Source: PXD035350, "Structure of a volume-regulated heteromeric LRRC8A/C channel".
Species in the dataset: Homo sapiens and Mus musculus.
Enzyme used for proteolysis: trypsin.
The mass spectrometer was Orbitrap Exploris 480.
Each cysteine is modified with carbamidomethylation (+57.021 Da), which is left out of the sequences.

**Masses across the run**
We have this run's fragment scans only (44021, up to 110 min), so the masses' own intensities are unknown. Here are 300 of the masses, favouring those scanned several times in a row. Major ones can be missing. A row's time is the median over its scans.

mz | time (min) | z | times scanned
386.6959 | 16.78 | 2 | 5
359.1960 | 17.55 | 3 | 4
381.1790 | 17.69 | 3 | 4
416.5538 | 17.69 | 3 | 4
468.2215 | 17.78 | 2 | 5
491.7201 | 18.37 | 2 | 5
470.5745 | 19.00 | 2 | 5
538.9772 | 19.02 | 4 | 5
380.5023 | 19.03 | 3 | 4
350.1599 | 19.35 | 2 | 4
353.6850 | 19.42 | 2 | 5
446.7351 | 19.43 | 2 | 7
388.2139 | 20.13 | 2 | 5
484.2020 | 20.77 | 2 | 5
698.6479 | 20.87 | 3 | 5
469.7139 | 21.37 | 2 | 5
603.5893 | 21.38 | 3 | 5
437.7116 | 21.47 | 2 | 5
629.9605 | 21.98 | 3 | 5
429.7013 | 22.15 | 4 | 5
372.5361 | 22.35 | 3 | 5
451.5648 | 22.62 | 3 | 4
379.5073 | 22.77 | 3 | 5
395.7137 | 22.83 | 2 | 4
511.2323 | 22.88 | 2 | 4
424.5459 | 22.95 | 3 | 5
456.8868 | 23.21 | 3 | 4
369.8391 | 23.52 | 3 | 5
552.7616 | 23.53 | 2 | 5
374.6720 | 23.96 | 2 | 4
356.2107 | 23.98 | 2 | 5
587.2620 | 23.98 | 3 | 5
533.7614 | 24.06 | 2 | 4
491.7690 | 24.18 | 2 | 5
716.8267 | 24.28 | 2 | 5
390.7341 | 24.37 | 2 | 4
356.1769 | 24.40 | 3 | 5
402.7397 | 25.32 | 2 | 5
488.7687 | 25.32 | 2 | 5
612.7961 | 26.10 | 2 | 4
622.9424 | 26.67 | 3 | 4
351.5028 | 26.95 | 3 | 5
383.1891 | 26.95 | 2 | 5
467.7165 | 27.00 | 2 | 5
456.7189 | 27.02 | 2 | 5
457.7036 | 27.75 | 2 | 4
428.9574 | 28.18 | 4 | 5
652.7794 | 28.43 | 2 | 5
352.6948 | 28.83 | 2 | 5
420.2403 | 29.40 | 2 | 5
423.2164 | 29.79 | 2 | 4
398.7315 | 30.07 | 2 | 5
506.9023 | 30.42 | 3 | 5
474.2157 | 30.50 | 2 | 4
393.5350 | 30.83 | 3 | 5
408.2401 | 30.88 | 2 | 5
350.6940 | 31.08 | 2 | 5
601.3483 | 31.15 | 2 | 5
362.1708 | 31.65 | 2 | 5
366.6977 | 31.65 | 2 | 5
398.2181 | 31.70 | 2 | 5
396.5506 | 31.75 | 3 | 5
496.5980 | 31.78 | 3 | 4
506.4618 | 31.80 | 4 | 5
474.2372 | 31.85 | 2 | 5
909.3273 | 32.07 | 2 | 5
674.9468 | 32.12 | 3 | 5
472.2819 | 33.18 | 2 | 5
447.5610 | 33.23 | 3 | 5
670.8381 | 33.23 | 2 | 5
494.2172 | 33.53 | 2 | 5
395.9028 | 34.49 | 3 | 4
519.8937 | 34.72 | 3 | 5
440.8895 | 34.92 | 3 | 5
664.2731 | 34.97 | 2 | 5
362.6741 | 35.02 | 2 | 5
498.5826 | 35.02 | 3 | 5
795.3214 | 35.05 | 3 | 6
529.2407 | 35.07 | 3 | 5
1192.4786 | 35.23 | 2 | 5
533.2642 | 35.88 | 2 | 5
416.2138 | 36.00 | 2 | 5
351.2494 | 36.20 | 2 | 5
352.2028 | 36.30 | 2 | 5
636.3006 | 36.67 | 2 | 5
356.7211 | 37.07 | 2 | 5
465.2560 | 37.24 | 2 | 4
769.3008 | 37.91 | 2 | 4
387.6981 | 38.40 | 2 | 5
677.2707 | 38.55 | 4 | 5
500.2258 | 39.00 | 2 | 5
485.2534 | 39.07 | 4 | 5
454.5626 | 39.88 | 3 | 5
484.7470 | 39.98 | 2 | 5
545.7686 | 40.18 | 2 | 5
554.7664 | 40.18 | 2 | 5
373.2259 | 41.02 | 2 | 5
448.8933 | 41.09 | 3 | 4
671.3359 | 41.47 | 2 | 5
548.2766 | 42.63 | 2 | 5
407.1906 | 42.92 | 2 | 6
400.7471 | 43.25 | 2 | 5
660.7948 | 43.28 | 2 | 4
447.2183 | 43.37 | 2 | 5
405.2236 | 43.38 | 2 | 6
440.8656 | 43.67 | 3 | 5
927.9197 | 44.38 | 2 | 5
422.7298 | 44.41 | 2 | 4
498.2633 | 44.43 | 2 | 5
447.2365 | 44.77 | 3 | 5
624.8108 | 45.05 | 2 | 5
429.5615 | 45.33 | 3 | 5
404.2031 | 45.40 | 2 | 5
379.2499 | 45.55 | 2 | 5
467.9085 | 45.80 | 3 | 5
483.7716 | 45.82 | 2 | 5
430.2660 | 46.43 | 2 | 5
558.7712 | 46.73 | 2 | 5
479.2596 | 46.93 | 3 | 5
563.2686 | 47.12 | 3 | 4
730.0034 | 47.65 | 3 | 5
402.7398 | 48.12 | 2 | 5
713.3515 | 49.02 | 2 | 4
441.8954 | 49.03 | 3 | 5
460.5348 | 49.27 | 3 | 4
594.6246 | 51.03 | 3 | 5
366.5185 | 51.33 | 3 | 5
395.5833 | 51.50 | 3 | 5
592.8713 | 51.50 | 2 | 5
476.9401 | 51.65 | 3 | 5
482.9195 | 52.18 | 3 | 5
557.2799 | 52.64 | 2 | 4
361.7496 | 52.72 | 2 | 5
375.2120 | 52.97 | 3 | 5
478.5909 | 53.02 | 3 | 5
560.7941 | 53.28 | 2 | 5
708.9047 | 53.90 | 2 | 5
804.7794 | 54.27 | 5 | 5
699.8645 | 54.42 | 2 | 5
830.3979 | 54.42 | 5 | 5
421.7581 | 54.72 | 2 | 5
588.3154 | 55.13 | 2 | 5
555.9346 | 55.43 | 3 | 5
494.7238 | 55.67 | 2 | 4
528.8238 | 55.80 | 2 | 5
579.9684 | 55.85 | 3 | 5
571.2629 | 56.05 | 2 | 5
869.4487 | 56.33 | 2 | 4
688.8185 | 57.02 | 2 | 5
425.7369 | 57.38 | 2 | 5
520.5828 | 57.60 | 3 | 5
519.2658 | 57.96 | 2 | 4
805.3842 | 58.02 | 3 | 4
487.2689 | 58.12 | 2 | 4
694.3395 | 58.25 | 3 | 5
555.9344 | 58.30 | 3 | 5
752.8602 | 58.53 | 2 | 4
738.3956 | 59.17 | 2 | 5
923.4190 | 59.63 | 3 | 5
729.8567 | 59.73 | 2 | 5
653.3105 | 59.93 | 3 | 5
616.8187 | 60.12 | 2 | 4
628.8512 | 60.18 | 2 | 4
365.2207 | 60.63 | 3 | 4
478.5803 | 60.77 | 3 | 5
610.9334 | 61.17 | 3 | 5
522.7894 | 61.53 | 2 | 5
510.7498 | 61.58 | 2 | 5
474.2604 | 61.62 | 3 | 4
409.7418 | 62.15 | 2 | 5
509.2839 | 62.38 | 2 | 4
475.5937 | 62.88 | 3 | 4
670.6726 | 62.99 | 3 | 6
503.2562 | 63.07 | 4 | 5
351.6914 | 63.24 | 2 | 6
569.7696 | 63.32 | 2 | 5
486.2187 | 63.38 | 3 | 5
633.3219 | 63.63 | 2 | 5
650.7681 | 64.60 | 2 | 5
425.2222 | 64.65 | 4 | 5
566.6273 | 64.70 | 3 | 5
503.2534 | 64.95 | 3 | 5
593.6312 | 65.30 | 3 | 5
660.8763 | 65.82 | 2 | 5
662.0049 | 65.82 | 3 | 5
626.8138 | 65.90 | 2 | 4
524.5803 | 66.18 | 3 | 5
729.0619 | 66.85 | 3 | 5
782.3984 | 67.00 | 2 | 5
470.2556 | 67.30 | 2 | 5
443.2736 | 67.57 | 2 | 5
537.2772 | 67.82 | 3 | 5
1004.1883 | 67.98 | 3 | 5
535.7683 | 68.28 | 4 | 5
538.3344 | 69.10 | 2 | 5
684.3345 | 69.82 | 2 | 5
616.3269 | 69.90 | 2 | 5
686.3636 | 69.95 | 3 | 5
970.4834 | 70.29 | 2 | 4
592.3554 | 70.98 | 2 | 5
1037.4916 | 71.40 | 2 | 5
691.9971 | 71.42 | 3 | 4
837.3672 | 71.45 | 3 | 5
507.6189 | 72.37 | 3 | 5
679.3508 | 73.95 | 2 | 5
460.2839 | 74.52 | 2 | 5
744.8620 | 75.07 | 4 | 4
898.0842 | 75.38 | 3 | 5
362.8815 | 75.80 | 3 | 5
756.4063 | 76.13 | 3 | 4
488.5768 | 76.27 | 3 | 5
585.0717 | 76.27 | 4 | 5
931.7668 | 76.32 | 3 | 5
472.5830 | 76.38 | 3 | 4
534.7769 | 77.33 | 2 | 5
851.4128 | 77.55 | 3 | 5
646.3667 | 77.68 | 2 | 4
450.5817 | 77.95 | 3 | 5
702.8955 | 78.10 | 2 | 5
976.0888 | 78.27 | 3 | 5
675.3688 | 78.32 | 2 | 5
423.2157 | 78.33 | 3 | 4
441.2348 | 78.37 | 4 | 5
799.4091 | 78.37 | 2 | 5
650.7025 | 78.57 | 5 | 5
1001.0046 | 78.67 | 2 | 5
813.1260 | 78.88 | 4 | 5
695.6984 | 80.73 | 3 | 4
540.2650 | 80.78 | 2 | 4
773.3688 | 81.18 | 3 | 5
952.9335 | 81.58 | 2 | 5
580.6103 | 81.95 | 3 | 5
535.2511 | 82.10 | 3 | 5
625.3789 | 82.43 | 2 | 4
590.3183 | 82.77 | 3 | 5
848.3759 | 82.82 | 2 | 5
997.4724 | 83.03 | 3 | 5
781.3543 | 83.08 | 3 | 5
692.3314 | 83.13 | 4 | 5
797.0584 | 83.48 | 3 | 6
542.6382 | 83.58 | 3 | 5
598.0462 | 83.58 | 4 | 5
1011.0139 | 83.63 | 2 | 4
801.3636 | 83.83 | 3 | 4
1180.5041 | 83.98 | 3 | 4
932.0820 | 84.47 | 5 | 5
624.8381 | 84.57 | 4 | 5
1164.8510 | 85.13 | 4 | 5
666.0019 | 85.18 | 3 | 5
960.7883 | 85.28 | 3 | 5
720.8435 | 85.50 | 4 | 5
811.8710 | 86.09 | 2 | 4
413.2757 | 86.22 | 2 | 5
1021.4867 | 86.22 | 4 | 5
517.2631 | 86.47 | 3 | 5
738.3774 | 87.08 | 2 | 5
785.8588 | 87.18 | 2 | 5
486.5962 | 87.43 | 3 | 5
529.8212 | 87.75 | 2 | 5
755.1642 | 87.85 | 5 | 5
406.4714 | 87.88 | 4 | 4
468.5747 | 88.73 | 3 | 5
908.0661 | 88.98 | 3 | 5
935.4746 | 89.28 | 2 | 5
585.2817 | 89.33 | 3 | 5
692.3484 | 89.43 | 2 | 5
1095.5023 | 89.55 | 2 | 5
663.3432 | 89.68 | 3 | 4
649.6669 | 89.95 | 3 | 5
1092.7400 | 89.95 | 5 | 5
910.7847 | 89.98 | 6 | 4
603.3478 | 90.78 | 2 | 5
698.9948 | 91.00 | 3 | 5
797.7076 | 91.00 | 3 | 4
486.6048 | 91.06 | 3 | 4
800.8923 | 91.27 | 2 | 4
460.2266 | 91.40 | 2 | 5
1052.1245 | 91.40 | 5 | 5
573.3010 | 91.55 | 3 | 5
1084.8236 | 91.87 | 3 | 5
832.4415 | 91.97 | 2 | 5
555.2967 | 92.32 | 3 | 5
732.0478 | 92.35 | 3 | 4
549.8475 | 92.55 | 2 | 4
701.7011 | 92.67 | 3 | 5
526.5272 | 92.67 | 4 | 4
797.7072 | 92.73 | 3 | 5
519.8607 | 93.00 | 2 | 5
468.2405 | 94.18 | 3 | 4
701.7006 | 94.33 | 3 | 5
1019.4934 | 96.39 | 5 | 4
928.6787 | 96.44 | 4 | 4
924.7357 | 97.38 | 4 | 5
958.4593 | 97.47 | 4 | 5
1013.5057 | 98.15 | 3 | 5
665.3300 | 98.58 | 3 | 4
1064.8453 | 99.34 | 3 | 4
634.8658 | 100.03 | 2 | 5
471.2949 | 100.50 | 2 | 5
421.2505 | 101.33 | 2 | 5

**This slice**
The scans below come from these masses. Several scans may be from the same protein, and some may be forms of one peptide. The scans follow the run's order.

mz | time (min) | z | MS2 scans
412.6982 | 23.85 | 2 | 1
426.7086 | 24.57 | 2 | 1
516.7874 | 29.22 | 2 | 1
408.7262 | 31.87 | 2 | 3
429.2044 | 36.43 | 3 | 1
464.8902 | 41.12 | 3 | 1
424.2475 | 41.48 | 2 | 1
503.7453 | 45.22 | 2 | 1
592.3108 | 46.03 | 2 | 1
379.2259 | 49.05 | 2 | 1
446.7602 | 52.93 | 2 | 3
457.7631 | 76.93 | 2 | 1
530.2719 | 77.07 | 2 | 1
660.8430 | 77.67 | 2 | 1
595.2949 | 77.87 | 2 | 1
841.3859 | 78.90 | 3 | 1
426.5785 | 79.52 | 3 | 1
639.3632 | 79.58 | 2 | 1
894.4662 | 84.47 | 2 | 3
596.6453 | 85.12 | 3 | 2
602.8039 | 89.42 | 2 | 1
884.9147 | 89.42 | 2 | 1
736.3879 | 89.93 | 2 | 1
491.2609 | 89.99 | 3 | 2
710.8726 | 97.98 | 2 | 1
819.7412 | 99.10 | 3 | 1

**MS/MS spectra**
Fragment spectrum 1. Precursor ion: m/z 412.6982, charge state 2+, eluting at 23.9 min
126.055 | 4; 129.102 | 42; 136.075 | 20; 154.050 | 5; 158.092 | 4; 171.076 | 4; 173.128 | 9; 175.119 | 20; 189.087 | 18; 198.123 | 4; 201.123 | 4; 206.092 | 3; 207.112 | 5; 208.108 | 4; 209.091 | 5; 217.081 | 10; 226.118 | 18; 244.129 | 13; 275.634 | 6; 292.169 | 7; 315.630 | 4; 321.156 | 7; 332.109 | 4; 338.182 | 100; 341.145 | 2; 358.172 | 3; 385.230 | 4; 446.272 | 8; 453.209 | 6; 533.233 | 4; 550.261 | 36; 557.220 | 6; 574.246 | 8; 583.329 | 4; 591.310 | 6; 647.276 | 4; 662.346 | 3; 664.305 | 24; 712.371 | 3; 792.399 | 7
First choice: GSVENYR (prob. 65%); anything else (prob. 35%)
Interpreted peaks:
175.119: y1
338.182: y2
244.129: b3
158.092: y1-NH3
321.156: y2-NH3
226.118: b3-H2O
136.075: imm. Y
Another precursor seems to contribute: ISEDKNPDYR/3 at m/z 412.87, with b2 201.123, y3 453.209, y4 550.261, y5 664.305, y6 792.399

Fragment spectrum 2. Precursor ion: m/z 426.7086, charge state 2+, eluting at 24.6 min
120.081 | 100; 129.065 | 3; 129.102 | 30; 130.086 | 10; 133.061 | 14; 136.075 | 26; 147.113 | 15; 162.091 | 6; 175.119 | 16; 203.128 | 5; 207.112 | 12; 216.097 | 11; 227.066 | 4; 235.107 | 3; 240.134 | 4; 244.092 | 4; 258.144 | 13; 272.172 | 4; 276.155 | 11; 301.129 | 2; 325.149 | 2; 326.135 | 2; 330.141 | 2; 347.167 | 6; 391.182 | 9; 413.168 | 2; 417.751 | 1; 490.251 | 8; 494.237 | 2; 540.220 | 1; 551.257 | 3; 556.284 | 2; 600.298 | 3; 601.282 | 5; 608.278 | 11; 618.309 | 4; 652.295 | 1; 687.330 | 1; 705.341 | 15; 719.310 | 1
First choice: FSQVDEK (prob. 99%)
Interpreted peaks:
147.113: y1
276.155: y2
391.182: y3
490.251: y4
618.309: y5
705.341: y6
235.107: b2
129.102: y1-H2O
130.086: y1-NH3
258.144: y2-H2O
600.298: y5-H2O
601.282: y5-NH3
687.330: y6-H2O
207.112: a2
216.097: int SQ
120.081: imm. F

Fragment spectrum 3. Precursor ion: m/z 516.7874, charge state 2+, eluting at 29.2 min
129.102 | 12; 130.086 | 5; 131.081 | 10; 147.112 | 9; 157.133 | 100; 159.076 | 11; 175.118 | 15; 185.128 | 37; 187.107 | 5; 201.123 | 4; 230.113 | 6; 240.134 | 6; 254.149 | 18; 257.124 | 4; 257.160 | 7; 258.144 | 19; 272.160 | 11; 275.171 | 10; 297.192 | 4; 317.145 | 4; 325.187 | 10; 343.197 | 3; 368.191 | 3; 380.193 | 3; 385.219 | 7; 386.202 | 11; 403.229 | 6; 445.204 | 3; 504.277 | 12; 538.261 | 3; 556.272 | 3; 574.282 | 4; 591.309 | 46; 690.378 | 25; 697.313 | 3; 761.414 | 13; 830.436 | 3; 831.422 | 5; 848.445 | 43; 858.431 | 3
First choice: ALSAVSTQQK (prob. 99%)
Interpreted peaks:
147.112: y1
275.171: y2
403.229: y3
504.277: y4
591.309: y5
690.378: y6
761.414: y7
848.445: y8
185.128: b2
272.160: b3
343.197: b4
129.102: y1-H2O
130.086: y1-NH3
257.160: y2-H2O
258.144: y2-NH3
385.219: y3-H2O
386.202: y3-NH3
574.282: y5-NH3
830.436: y8-H2O
831.422: y8-NH3
254.149: b3-H2O
325.187: b4-H2O
157.133: a2
131.081: int SA-CO
159.076: int SA
187.107: int VS
201.123: int LS
230.113: int TQ
257.124: int QQ
317.145: int STQ
445.204: int STQQ

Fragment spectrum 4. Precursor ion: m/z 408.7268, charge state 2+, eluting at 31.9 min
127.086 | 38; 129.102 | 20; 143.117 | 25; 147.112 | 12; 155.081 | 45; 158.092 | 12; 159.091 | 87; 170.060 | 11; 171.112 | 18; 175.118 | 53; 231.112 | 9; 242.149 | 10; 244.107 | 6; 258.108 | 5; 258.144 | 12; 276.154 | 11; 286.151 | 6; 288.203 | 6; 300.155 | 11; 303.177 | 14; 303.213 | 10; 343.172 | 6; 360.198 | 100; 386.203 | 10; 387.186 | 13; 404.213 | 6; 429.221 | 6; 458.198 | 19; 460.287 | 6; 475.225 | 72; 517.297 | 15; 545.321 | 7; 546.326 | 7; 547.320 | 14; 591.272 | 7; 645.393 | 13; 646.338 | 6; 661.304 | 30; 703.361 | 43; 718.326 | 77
First choice: LGELQEK (prob. 99%)
Interpreted peaks:
147.112: y1
276.154: y2
404.213: y3
517.297: y4
646.338: y5
703.361: y6
171.112: b2
300.155: b3
129.102: y1-H2O
258.144: y2-H2O
386.203: y3-H2O
387.186: y3-NH3
143.117: a2

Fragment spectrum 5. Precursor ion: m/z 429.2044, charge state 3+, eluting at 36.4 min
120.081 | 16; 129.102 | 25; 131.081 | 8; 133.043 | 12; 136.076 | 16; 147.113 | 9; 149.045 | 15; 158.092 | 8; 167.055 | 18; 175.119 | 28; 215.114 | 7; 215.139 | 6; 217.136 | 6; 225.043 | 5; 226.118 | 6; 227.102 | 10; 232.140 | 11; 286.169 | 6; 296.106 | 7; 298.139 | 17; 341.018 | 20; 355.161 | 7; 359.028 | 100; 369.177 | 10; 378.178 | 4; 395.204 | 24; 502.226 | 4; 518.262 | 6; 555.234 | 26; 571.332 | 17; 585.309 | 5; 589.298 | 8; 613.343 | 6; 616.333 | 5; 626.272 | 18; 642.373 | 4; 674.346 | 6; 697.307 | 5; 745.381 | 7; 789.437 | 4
First choice: KYPEAAACYGR (prob. 99%)
Interpreted peaks:
175.119: y1
232.140: y2
395.204: y3
555.234: y4
626.272: y5
697.307: y6
518.262: b4
589.298: b5
158.092: y1-NH3
215.114: y2-NH3
378.178: y3-NH3
298.139: int PEA
369.177: int PEAA
133.043: imm. C(cam)
136.076: imm. Y

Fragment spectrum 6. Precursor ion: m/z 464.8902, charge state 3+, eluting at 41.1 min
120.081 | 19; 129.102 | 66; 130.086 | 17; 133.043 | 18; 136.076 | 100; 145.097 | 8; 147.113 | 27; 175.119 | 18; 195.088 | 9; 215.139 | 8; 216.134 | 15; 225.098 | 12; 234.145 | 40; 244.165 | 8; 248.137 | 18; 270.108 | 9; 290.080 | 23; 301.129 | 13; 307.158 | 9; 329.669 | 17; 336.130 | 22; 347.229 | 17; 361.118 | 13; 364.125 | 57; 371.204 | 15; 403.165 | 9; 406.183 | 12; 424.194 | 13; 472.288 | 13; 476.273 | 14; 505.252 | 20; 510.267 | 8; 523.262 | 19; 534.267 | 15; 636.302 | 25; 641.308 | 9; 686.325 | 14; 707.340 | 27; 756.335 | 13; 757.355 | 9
First choice: AGAHSVYACELSK (prob. 99%)
Interpreted peaks:
147.113: y1
234.145: y2
347.229: y3
476.273: y4
636.302: y5
707.340: y6
424.194: b5
523.262: b6
686.325: b7
757.355: b8
129.102: y1-H2O
130.086: y1-NH3
216.134: y2-H2O
406.183: b5-H2O
505.252: b6-H2O
225.098: int HS
290.080: int CE
361.118: int ACE
403.165: int CEL
133.043: imm. C(cam)
136.076: imm. Y

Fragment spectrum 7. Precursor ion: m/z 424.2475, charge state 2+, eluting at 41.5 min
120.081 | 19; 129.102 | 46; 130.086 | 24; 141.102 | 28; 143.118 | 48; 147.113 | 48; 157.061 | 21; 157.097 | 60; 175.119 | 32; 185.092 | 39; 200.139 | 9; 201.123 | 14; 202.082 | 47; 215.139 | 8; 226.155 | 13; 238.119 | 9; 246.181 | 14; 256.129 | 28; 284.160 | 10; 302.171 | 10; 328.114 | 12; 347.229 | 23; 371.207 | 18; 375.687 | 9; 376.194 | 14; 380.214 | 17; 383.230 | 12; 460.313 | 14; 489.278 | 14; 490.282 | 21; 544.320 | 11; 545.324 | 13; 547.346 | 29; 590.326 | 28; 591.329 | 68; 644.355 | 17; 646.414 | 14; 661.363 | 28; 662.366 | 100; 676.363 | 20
First choice: SNVSITVK (prob. 99%)
Interpreted peaks:
147.113: y1
246.181: y2
347.229: y3
460.313: y4
547.346: y5
646.414: y6
202.082: b2
129.102: y1-H2O
130.086: y1-NH3
284.160: int SIT-H2O
302.171: int SIT

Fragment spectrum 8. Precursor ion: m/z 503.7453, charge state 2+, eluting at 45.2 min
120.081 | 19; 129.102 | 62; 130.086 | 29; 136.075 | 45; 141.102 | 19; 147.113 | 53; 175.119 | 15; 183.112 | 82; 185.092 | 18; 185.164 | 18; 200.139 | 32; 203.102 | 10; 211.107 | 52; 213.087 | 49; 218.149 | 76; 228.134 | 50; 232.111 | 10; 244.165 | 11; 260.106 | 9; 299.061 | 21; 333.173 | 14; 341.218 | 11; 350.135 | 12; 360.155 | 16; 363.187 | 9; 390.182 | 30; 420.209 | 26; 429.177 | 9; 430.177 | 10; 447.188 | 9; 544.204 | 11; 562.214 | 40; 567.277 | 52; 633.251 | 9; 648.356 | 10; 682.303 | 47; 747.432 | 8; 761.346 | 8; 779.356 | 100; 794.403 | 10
First choice: LNPDFSDAK (prob. 99%)
Interpreted peaks:
147.113: y1
218.149: y2
333.173: y3
420.209: y4
567.277: y5
682.303: y6
779.356: y7
390.182: y7(2+)
228.134: b2
129.102: y1-H2O
130.086: y1-NH3
761.346: y7-H2O
211.107: b2-NH3
200.139: a2
185.092: int PD-CO
213.087: int PD
350.135: int DFS
360.155: int PDF
447.188: int PDFS
562.214: int PDFSD
633.251: int PDFSDA
120.081: imm. F

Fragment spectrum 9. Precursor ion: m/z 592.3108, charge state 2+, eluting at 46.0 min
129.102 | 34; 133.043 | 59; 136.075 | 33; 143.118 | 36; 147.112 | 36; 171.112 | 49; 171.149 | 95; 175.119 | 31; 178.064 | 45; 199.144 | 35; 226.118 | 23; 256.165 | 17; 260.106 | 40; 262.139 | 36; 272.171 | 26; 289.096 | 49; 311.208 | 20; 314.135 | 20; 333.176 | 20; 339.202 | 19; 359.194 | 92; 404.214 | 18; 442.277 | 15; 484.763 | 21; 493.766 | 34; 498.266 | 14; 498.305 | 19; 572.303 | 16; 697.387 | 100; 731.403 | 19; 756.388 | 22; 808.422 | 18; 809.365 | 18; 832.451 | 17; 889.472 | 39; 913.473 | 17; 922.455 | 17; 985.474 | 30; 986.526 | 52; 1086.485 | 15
First choice: VVCQPAGLPDK (prob. 99%)
Interpreted peaks:
147.112: y1
262.139: y2
359.194: y3
697.387: y7
985.474: y9
199.144: b2
129.102: y1-H2O
808.422: y8-NH3
171.149: a2
226.118: int PAG
339.202: int PAGL
133.043: imm. C(cam)

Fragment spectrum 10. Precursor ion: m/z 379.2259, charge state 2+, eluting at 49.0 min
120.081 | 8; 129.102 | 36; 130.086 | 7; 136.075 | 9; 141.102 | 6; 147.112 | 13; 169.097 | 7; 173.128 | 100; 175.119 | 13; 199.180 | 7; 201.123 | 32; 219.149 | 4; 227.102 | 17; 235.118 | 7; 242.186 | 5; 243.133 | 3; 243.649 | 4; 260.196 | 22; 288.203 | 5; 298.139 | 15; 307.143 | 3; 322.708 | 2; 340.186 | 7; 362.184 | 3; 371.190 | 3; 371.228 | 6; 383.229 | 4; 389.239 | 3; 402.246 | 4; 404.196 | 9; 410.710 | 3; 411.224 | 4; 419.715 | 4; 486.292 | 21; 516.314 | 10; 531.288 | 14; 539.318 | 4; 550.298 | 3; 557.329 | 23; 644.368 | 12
First choice: SLAPELK (prob. 99%)
Interpreted peaks:
147.112: y1
260.196: y2
389.239: y3
486.292: y4
243.649: y4(2+)
557.329: y5
201.123: b2
129.102: y1-H2O
130.086: y1-NH3
242.186: y2-H2O
371.228: y3-H2O
539.318: y5-H2O
173.128: a2
141.102: int AP-CO
169.097: int AP
227.102: int PE
243.133: int EL
298.139: int APE
340.186: int PEL
411.224: int LAPE

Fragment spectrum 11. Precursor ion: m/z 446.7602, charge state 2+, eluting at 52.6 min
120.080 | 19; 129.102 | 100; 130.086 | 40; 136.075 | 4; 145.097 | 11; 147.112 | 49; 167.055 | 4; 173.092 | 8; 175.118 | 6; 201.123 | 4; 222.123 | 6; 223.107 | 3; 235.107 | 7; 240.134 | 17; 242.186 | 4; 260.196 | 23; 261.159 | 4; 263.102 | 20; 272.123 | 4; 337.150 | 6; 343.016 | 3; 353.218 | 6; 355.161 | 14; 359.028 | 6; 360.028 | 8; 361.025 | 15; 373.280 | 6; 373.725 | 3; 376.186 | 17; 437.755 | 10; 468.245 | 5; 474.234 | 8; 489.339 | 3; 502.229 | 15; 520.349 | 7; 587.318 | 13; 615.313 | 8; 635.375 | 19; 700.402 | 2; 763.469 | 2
First choice: EKDFLLK (prob. 90%)
Interpreted peaks:
147.112: y1
260.196: y2
373.280: y3
520.349: y4
635.375: y5
763.469: y6
129.102: y1-H2O
130.086: y1-NH3
242.186: y2-H2O
373.725: y6-NH3(2+)
240.134: b2-H2O
355.161: b3-H2O
502.229: b4-H2O
615.313: b5-H2O
437.755: precursor-H2O(2+)
235.107: int DF-CO
261.159: int FL
263.102: int DF
376.186: int DFL
120.080: imm. F

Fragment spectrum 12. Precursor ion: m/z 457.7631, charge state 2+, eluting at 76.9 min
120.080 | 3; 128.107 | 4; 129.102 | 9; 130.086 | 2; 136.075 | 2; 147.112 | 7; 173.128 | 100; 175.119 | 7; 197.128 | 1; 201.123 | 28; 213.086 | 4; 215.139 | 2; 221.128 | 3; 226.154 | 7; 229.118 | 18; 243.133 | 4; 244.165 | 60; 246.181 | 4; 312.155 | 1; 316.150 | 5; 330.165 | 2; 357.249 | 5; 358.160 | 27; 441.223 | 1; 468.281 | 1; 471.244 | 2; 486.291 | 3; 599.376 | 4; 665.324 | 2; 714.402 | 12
First choice: SLDIEIPK (prob. 99%)
Interpreted peaks:
147.112: y1
244.165: y2
357.249: y3
486.291: y4
599.376: y5
714.402: y6
201.123: b2
316.150: b3
129.102: y1-H2O
130.086: y1-NH3
226.154: y2-H2O
468.281: y4-H2O
173.128: a2
215.139: int IE-CO
229.118: int LD
243.133: int IE
358.160: int DIE
471.244: int LDIE

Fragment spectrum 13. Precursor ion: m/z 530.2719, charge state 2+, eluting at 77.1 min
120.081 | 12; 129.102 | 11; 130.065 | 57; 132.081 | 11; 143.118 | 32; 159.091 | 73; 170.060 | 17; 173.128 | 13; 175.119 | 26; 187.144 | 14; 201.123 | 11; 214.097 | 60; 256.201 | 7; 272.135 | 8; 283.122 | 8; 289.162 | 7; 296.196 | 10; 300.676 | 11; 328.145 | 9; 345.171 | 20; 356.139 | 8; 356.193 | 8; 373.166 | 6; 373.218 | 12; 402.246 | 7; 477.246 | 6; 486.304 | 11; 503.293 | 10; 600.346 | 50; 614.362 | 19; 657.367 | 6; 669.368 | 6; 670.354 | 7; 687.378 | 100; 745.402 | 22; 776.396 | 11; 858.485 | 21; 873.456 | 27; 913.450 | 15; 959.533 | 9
First choice: WWSPTINR (prob. 99%)
Interpreted peaks:
175.119: y1
289.162: y2
402.246: y3
503.293: y4
600.346: y5
300.676: y5(2+)
687.378: y6
873.456: y7
373.166: b2
272.135: y2-NH3
669.368: y6-H2O
670.354: y6-NH3
345.171: a2
159.091: imm. W

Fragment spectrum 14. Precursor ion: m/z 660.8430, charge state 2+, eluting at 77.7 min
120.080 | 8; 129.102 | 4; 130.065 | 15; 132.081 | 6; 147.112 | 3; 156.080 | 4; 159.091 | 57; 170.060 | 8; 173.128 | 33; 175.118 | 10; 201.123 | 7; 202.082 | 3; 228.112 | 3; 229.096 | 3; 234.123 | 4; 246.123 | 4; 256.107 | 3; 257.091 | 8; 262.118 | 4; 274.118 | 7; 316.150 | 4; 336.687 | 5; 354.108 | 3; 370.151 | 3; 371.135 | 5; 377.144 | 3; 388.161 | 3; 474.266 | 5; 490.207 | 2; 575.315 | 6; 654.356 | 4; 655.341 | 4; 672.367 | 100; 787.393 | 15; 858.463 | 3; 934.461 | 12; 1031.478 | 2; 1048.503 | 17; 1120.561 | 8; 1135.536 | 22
First choice: TVDFNNLQELK (prob. 60%); anything else (prob. 40%)
Interpreted peaks:
147.112: y1
858.463: y7
1120.561: y9
201.123: b2
316.150: b3
129.102: y1-H2O
173.128: a2
120.080: imm. F

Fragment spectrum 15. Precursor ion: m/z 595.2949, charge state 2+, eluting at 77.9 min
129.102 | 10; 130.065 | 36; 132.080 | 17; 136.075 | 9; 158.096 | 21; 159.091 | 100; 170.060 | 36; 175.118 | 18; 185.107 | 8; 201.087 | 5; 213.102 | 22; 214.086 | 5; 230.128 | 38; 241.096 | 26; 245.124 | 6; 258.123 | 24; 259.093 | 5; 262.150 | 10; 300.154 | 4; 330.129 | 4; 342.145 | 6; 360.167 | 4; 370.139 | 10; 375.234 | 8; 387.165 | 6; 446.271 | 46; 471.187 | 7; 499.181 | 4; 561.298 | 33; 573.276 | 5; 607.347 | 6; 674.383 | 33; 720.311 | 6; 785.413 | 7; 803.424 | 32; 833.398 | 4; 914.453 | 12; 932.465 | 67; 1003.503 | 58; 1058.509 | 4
First choice: WAEELDALSR (prob. 99%)
Interpreted peaks:
175.118: y1
262.150: y2
375.234: y3
446.271: y4
561.298: y5
674.383: y6
803.424: y7
932.465: y8
1003.503: y9
258.123: b2
387.165: b3
245.124: y2-NH3
785.413: y7-H2O
914.453: y8-H2O
230.128: a2
201.087: int AE
259.093: int EE
300.154: int LDA
330.129: int AEE
159.091: imm. W

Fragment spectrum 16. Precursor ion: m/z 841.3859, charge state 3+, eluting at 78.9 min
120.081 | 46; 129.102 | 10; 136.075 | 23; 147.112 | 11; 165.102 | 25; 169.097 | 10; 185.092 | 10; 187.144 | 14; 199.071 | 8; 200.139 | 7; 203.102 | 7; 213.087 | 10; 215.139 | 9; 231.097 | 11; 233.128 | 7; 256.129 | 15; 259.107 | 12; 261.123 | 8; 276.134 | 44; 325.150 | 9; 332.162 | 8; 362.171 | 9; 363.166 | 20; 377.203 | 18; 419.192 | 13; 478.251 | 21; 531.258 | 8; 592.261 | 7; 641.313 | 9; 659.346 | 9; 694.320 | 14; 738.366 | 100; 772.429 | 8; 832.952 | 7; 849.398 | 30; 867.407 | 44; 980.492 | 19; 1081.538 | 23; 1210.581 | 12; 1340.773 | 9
First choice: FQSPAYSSVDTEETIEPYTTEK (prob. 99%)
Interpreted peaks:
147.112: y1
377.203: y3
478.251: y4
641.313: y5
738.366: y6
867.407: y7
980.492: y8
1081.538: y9
1210.581: y10
276.134: b2
363.166: b3
531.258: b5
694.320: b6
129.102: y1-H2O
849.398: y7-H2O
259.107: b2-NH3
169.097: int PA
185.092: int SP
187.144: int TI-CO
203.102: int TT
213.087: int TE-H2O
215.139: int TI
231.097: int TE
233.128: int PY-CO
256.129: int SPA
261.123: int PY
332.162: int PAY
362.171: int PYT
419.192: int SPAY
592.261: int PYTTE
120.081: imm. F
136.075: imm. Y

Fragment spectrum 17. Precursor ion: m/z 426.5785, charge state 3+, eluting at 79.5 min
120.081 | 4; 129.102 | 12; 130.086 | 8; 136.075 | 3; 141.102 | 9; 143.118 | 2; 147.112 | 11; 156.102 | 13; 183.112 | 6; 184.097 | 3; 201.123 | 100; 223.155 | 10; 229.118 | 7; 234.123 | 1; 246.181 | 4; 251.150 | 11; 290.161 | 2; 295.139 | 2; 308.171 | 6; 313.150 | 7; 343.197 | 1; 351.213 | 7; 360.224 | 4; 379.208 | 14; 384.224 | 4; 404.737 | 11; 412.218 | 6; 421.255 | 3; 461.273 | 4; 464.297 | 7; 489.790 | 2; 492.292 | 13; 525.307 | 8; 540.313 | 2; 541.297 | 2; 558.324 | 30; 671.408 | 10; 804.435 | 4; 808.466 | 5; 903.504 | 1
First choice: DIAGIHLPTNVK (prob. 99%)
Interpreted peaks:
147.112: y1
246.181: y2
360.224: y3
461.273: y4
558.324: y5
671.408: y6
808.466: y7
404.737: y7(2+)
489.790: y9(2+)
525.307: y10(2+)
229.118: b2
129.102: y1-H2O
130.086: y1-NH3
343.197: y3-NH3
540.313: y5-H2O
541.297: y5-NH3
201.123: a2
223.155: int IH-CO
251.150: int IH
295.139: int PTN-H2O
308.171: int GIH
313.150: int PTN
379.208: int AGIH
412.218: int PTNV
421.255: int GIHL

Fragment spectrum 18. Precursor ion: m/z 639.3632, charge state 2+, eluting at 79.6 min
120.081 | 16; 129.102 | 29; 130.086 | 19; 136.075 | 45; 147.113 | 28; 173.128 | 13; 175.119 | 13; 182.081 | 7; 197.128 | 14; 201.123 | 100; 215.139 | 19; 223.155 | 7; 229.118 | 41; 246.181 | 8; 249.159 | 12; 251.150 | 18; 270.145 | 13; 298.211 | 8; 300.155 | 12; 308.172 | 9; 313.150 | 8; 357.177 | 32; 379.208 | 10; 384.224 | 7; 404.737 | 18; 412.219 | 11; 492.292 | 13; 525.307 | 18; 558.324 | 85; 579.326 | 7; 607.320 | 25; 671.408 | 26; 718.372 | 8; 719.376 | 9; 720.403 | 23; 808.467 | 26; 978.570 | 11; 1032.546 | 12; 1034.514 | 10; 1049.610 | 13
The same neutral mass as scan 17, at another charge and at about the same time. Shared peaks include scan 17's b2, y1, y2, y5, y6, y7, y7(2+) and y10(2+).
First choice: DIAGIHLPTNVK (prob. 99%)
Interpreted peaks:
147.113: y1
246.181: y2
558.324: y5
671.408: y6
808.467: y7
404.737: y7(2+)
978.570: y9
1049.610: y10
525.307: y10(2+)
229.118: b2
300.155: b3
357.177: b4
607.320: b6
720.403: b7
1032.546: b10
129.102: y1-H2O
130.086: y1-NH3
201.123: a2
579.326: a6
223.155: int IH-CO
251.150: int IH
308.172: int GIH
313.150: int PTN
379.208: int AGIH
412.219: int PTNV

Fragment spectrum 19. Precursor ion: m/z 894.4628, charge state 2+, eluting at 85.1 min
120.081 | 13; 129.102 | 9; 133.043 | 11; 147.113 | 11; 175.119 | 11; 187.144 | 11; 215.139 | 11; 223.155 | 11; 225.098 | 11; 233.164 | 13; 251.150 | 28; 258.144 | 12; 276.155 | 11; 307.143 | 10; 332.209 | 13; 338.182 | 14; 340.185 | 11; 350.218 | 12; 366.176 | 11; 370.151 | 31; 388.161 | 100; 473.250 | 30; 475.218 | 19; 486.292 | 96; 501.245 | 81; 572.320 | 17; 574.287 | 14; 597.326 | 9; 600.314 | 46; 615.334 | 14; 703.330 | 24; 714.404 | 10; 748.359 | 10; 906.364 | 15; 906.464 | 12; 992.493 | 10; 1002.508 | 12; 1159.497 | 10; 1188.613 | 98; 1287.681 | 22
First choice: YSHLVPVYDVEPLEK (prob. 99%)
Interpreted peaks:
147.113: y1
276.155: y2
486.292: y4
615.334: y5
714.404: y6
992.493: y8
1188.613: y10
1287.681: y11
388.161: b3
501.245: b4
600.314: b5
129.102: y1-H2O
258.144: y2-H2O
597.326: y5-H2O
370.151: b3-H2O
473.250: a4
572.320: a5
223.155: int HL-CO
225.098: int SH
251.150: int HL
338.182: int SHL
340.185: int EPL
350.218: int HLV
475.218: int PVYD
574.287: int PVYDV
703.330: int PVYDVE

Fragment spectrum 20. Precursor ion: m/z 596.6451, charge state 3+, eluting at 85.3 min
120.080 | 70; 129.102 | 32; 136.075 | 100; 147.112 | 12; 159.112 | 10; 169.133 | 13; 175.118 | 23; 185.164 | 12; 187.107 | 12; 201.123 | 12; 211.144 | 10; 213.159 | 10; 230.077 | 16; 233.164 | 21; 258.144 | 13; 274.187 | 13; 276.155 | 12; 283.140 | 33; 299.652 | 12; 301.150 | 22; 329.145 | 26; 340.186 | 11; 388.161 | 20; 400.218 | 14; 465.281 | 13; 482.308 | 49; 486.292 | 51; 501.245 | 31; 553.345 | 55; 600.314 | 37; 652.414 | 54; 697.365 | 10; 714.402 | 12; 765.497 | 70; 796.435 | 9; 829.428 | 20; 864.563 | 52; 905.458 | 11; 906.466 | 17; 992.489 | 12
Same neutral mass as scan 19, at another charge and at about the same time. The peaks in common include scan 19's b3, b4, b5, y1, y2, y4, y6 and y8.
First choice: YSHLVPVYDVEPLEK (prob. 99%)
Interpreted peaks:
147.112: y1
276.155: y2
486.292: y4
714.402: y6
829.428: y7
992.489: y8
388.161: b3
501.245: b4
600.314: b5
697.365: b6
796.435: b7
129.102: y1-H2O
258.144: y2-H2O
340.186: int EPL
136.075: imm. Y

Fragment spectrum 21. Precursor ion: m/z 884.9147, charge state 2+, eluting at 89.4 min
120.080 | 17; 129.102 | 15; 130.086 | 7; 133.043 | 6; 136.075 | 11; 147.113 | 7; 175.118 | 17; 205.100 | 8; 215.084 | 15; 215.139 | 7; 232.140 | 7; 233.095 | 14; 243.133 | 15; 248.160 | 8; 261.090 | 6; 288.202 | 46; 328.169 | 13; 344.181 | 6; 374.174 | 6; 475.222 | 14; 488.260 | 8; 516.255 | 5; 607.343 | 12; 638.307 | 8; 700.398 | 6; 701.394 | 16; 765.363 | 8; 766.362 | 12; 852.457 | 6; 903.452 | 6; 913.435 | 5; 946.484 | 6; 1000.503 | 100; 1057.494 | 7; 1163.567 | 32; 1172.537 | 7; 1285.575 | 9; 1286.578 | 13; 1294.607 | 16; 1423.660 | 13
First choice: MTIEMYPSDQVADLR (prob. 99%)
Interpreted peaks:
175.118: y1
288.202: y2
701.394: y6
903.452: y8
1000.503: y9
1163.567: y10
1294.607: y11
1423.660: y12
233.095: b2
475.222: b4
215.084: b2-H2O
328.169: b3-H2O
205.100: a2
215.139: int TI
243.133: int IE
261.090: int EM
344.181: int TIE
374.174: int IEM
136.075: imm. Y

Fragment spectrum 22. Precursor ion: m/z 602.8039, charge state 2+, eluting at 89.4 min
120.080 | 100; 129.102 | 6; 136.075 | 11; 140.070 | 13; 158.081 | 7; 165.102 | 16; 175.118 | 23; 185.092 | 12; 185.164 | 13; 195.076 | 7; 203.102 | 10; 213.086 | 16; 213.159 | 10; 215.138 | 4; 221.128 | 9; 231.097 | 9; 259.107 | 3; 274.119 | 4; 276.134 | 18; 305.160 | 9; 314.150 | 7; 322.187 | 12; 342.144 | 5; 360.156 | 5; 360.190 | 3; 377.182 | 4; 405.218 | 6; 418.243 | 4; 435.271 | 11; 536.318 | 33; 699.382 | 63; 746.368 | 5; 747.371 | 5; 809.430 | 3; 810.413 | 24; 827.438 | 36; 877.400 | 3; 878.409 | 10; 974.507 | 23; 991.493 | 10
First choice: ETFQYTLFR (prob. 99%)
Interpreted peaks:
175.118: y1
322.187: y2
435.271: y3
536.318: y4
699.382: y5
827.438: y6
974.507: y7
231.097: b2
305.160: y2-NH3
418.243: y3-NH3
809.430: y6-H2O
810.413: y6-NH3
405.218: y6-H2O(2+)
213.086: b2-H2O
360.156: b3-H2O
203.102: a2
215.138: int TL
276.134: int FQ
377.182: int TFQ
120.080: imm. F
136.075: imm. Y

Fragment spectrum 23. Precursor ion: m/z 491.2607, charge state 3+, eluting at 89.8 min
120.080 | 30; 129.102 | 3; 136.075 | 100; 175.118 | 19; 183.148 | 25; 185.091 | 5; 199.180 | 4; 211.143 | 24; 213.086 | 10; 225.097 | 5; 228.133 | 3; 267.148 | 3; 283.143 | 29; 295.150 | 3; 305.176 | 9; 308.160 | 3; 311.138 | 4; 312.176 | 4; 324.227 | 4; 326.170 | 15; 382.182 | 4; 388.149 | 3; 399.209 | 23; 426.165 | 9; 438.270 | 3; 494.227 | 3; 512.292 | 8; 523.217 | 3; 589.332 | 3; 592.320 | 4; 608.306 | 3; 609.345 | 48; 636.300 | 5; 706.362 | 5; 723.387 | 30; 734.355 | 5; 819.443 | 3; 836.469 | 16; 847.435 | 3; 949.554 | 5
First choice: YFDPLINPISHR (prob. 99%)
Interpreted peaks:
175.118: y1
312.176: y2
399.209: y3
512.292: y4
609.345: y5
305.176: y5(2+)
723.387: y6
836.469: y7
949.554: y8
311.138: b2
426.165: b3
523.217: b4
636.300: b5
295.150: y2-NH3
382.182: y3-NH3
592.320: y5-NH3
706.362: y6-NH3
819.443: y7-NH3
283.143: a2
608.306: a5
183.148: int PL-CO
185.091: int DP-CO
211.143: int PL
213.086: int DP
225.097: int SH
228.133: int IN
324.227: int PLI
326.170: int DPL
438.270: int PLIN
120.080: imm. F
136.075: imm. Y

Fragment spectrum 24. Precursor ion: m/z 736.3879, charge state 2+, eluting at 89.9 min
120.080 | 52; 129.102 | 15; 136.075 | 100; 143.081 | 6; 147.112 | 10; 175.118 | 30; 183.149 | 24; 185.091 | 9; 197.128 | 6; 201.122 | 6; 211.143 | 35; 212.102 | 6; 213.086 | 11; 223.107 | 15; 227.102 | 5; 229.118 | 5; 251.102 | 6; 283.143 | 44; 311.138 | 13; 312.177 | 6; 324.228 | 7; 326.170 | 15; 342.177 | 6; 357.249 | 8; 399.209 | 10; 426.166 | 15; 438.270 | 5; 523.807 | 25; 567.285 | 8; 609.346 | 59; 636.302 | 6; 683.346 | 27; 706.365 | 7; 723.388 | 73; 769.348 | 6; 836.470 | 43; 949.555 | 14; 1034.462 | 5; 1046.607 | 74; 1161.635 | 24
The same neutral mass as scan 23, in a different charge state and at about the same time. Shared peaks include that scan's b5, y1, y2, y3, y5, y6, y7 and y8.
First choice: YFDPLINPISHR (prob. 99%)
Interpreted peaks:
175.118: y1
312.177: y2
399.209: y3
609.346: y5
723.388: y6
836.470: y7
949.555: y8
1046.607: y9
523.807: y9(2+)
1161.635: y10
311.138: b2
426.166: b3
636.302: b5
706.365: y6-NH3
283.143: a2
183.149: int PL-CO
185.091: int DP-CO
201.122: int IS
211.143: int PL
212.102: int NP
213.086: int DP
324.228: int PLI
326.170: int DPL
438.270: int PLIN
120.080: imm. F
136.075: imm. Y

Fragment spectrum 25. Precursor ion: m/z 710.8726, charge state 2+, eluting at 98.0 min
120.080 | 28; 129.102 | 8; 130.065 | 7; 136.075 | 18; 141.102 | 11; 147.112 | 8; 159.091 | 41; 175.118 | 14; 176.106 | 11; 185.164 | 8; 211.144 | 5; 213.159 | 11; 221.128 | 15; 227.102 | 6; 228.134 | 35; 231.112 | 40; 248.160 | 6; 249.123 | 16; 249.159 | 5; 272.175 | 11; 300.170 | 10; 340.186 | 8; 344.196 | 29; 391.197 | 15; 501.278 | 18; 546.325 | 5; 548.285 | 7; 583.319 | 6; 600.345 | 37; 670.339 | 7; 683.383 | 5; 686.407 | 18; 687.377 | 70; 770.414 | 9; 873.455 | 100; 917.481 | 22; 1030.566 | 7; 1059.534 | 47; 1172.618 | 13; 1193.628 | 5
Compared with scan 13, the neutral mass is about 361.20 Da heavier. The peaks in common include that scan's y1, y5, y6 and y7.
First choice: FTLWWSPTINR (prob. 99%)
Interpreted peaks:
175.118: y1
600.345: y5
687.377: y6
873.455: y7
1059.534: y8
1172.618: y9
249.123: b2
548.285: b4
583.319: y5-NH3
231.112: b2-H2O
221.128: a2
228.134: int IN
272.175: int LW-CO
300.170: int LW
120.080: imm. F
159.091: imm. W

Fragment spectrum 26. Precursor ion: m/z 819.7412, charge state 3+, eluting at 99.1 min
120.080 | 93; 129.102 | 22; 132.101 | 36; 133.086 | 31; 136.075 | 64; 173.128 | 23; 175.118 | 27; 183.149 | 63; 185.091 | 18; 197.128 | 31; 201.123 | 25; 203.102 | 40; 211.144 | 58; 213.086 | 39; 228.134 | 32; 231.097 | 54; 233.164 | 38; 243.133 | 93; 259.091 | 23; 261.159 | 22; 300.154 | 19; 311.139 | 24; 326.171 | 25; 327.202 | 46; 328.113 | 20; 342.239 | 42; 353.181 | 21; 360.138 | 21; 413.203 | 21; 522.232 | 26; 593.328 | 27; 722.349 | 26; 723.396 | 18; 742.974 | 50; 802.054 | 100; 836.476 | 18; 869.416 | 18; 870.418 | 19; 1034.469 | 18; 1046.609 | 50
Against scan 24, the neutral mass is about 985.44 Da heavier. Shared peaks include scan 24's y1, y6, y7 and y9.
First choice: TEDPDLPAFYFDPLINPISHR (prob. 90%)
Interpreted peaks:
175.118: y1
723.396: y6
836.476: y7
1046.609: y9
231.097: b2
213.086: b2-H2O
328.113: b3-H2O
203.102: a2
326.171: int PDL
120.080: imm. F
136.075: imm. Y

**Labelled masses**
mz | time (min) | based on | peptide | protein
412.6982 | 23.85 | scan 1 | GSVENYR (uncertain) | USP34, if the peptide is right
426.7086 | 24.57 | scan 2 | FSQVDEK | STUB1
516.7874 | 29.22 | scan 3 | ALSAVSTQQK | GOLGA2
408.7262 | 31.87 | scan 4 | LGELQEK | GOLGA2 (or a close relative)
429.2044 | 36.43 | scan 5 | KYPEAAACYGR | STUB1
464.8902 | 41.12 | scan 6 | AGAHSVYACELSK | PRMT9
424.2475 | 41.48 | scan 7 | SNVSITVK | PRMT9
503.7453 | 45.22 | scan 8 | LNPDFSDAK | PRMT9
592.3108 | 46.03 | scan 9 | VVCQPAGLPDK | USP34
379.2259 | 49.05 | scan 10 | SLAPELK | PRMT9
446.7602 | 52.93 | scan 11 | EKDFLLK | -
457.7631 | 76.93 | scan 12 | SLDIEIPK | PRMT9
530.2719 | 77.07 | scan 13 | WWSPTINR | PRPF8
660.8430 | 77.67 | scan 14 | TVDFNNLQELK (uncertain) | PRMT9, if the peptide is right
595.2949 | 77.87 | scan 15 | WAEELDALSR | PRMT9
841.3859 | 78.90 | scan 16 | FQSPAYSSVDTEETIEPYTTEK | PRMT9
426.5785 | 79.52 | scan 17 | DIAGIHLPTNVK | PRMT9
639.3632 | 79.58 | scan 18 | DIAGIHLPTNVK | PRMT9
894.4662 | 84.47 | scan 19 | YSHLVPVYDVEPLEK | PRPF8
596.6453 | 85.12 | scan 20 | YSHLVPVYDVEPLEK | PRPF8
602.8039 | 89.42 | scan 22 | ETFQYTLFR | PRMT9
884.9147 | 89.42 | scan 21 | MTIEMYPSDQVADLR | USP34
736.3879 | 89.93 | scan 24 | YFDPLINPISHR | PRPF8
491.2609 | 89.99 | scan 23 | YFDPLINPISHR | PRPF8
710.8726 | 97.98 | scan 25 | FTLWWSPTINR | PRPF8
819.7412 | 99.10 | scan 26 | TEDPDLPAFYFDPLINPISHR | PRPF8

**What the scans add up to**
- Scans 2 and 5: 2 peptides of E3 ubiquitin-protein ligase CHIP (STUB1, Q9UNE7). These scans cover residues 41-51 and 215-221 of its 303 residues.
- Scans 3 and 4: 2 peptides of Golgin subfamily A member 2 (GOLGA2, Q08379). These scans cover residues 271-280 and 584-590 of its 1002 residues. 1 of the peptides could also come from a close relative.
- Scans 6, 7, 8, 10, 12, 15, 16, 17, 18 and 22: 9 peptides of Protein arginine N-methyltransferase 9 (PRMT9, Q6P2P2). These scans cover residues 53-59, 64-82, 130-138, 198-210, 236-243, 323-356 and 837-844 of its 845 residues. Scan 14 may belong here too.
- Scans 9 and 21: 2 peptides of Ubiquitin carboxyl-terminal hydrolase 34 (USP34, Q70CQ2). These scans cover residues 1213-1238 of its 3546 residues. Scan 1 may belong here too.
- Scans 13, 19, 20, 23, 24, 25 and 26: 5 peptides of Pre-mRNA-processing-splicing factor 8 (PRPF8, Q6P2Q9). These scans cover residues 342-362, 902-916 and 1534-1544 of its 2335 residues.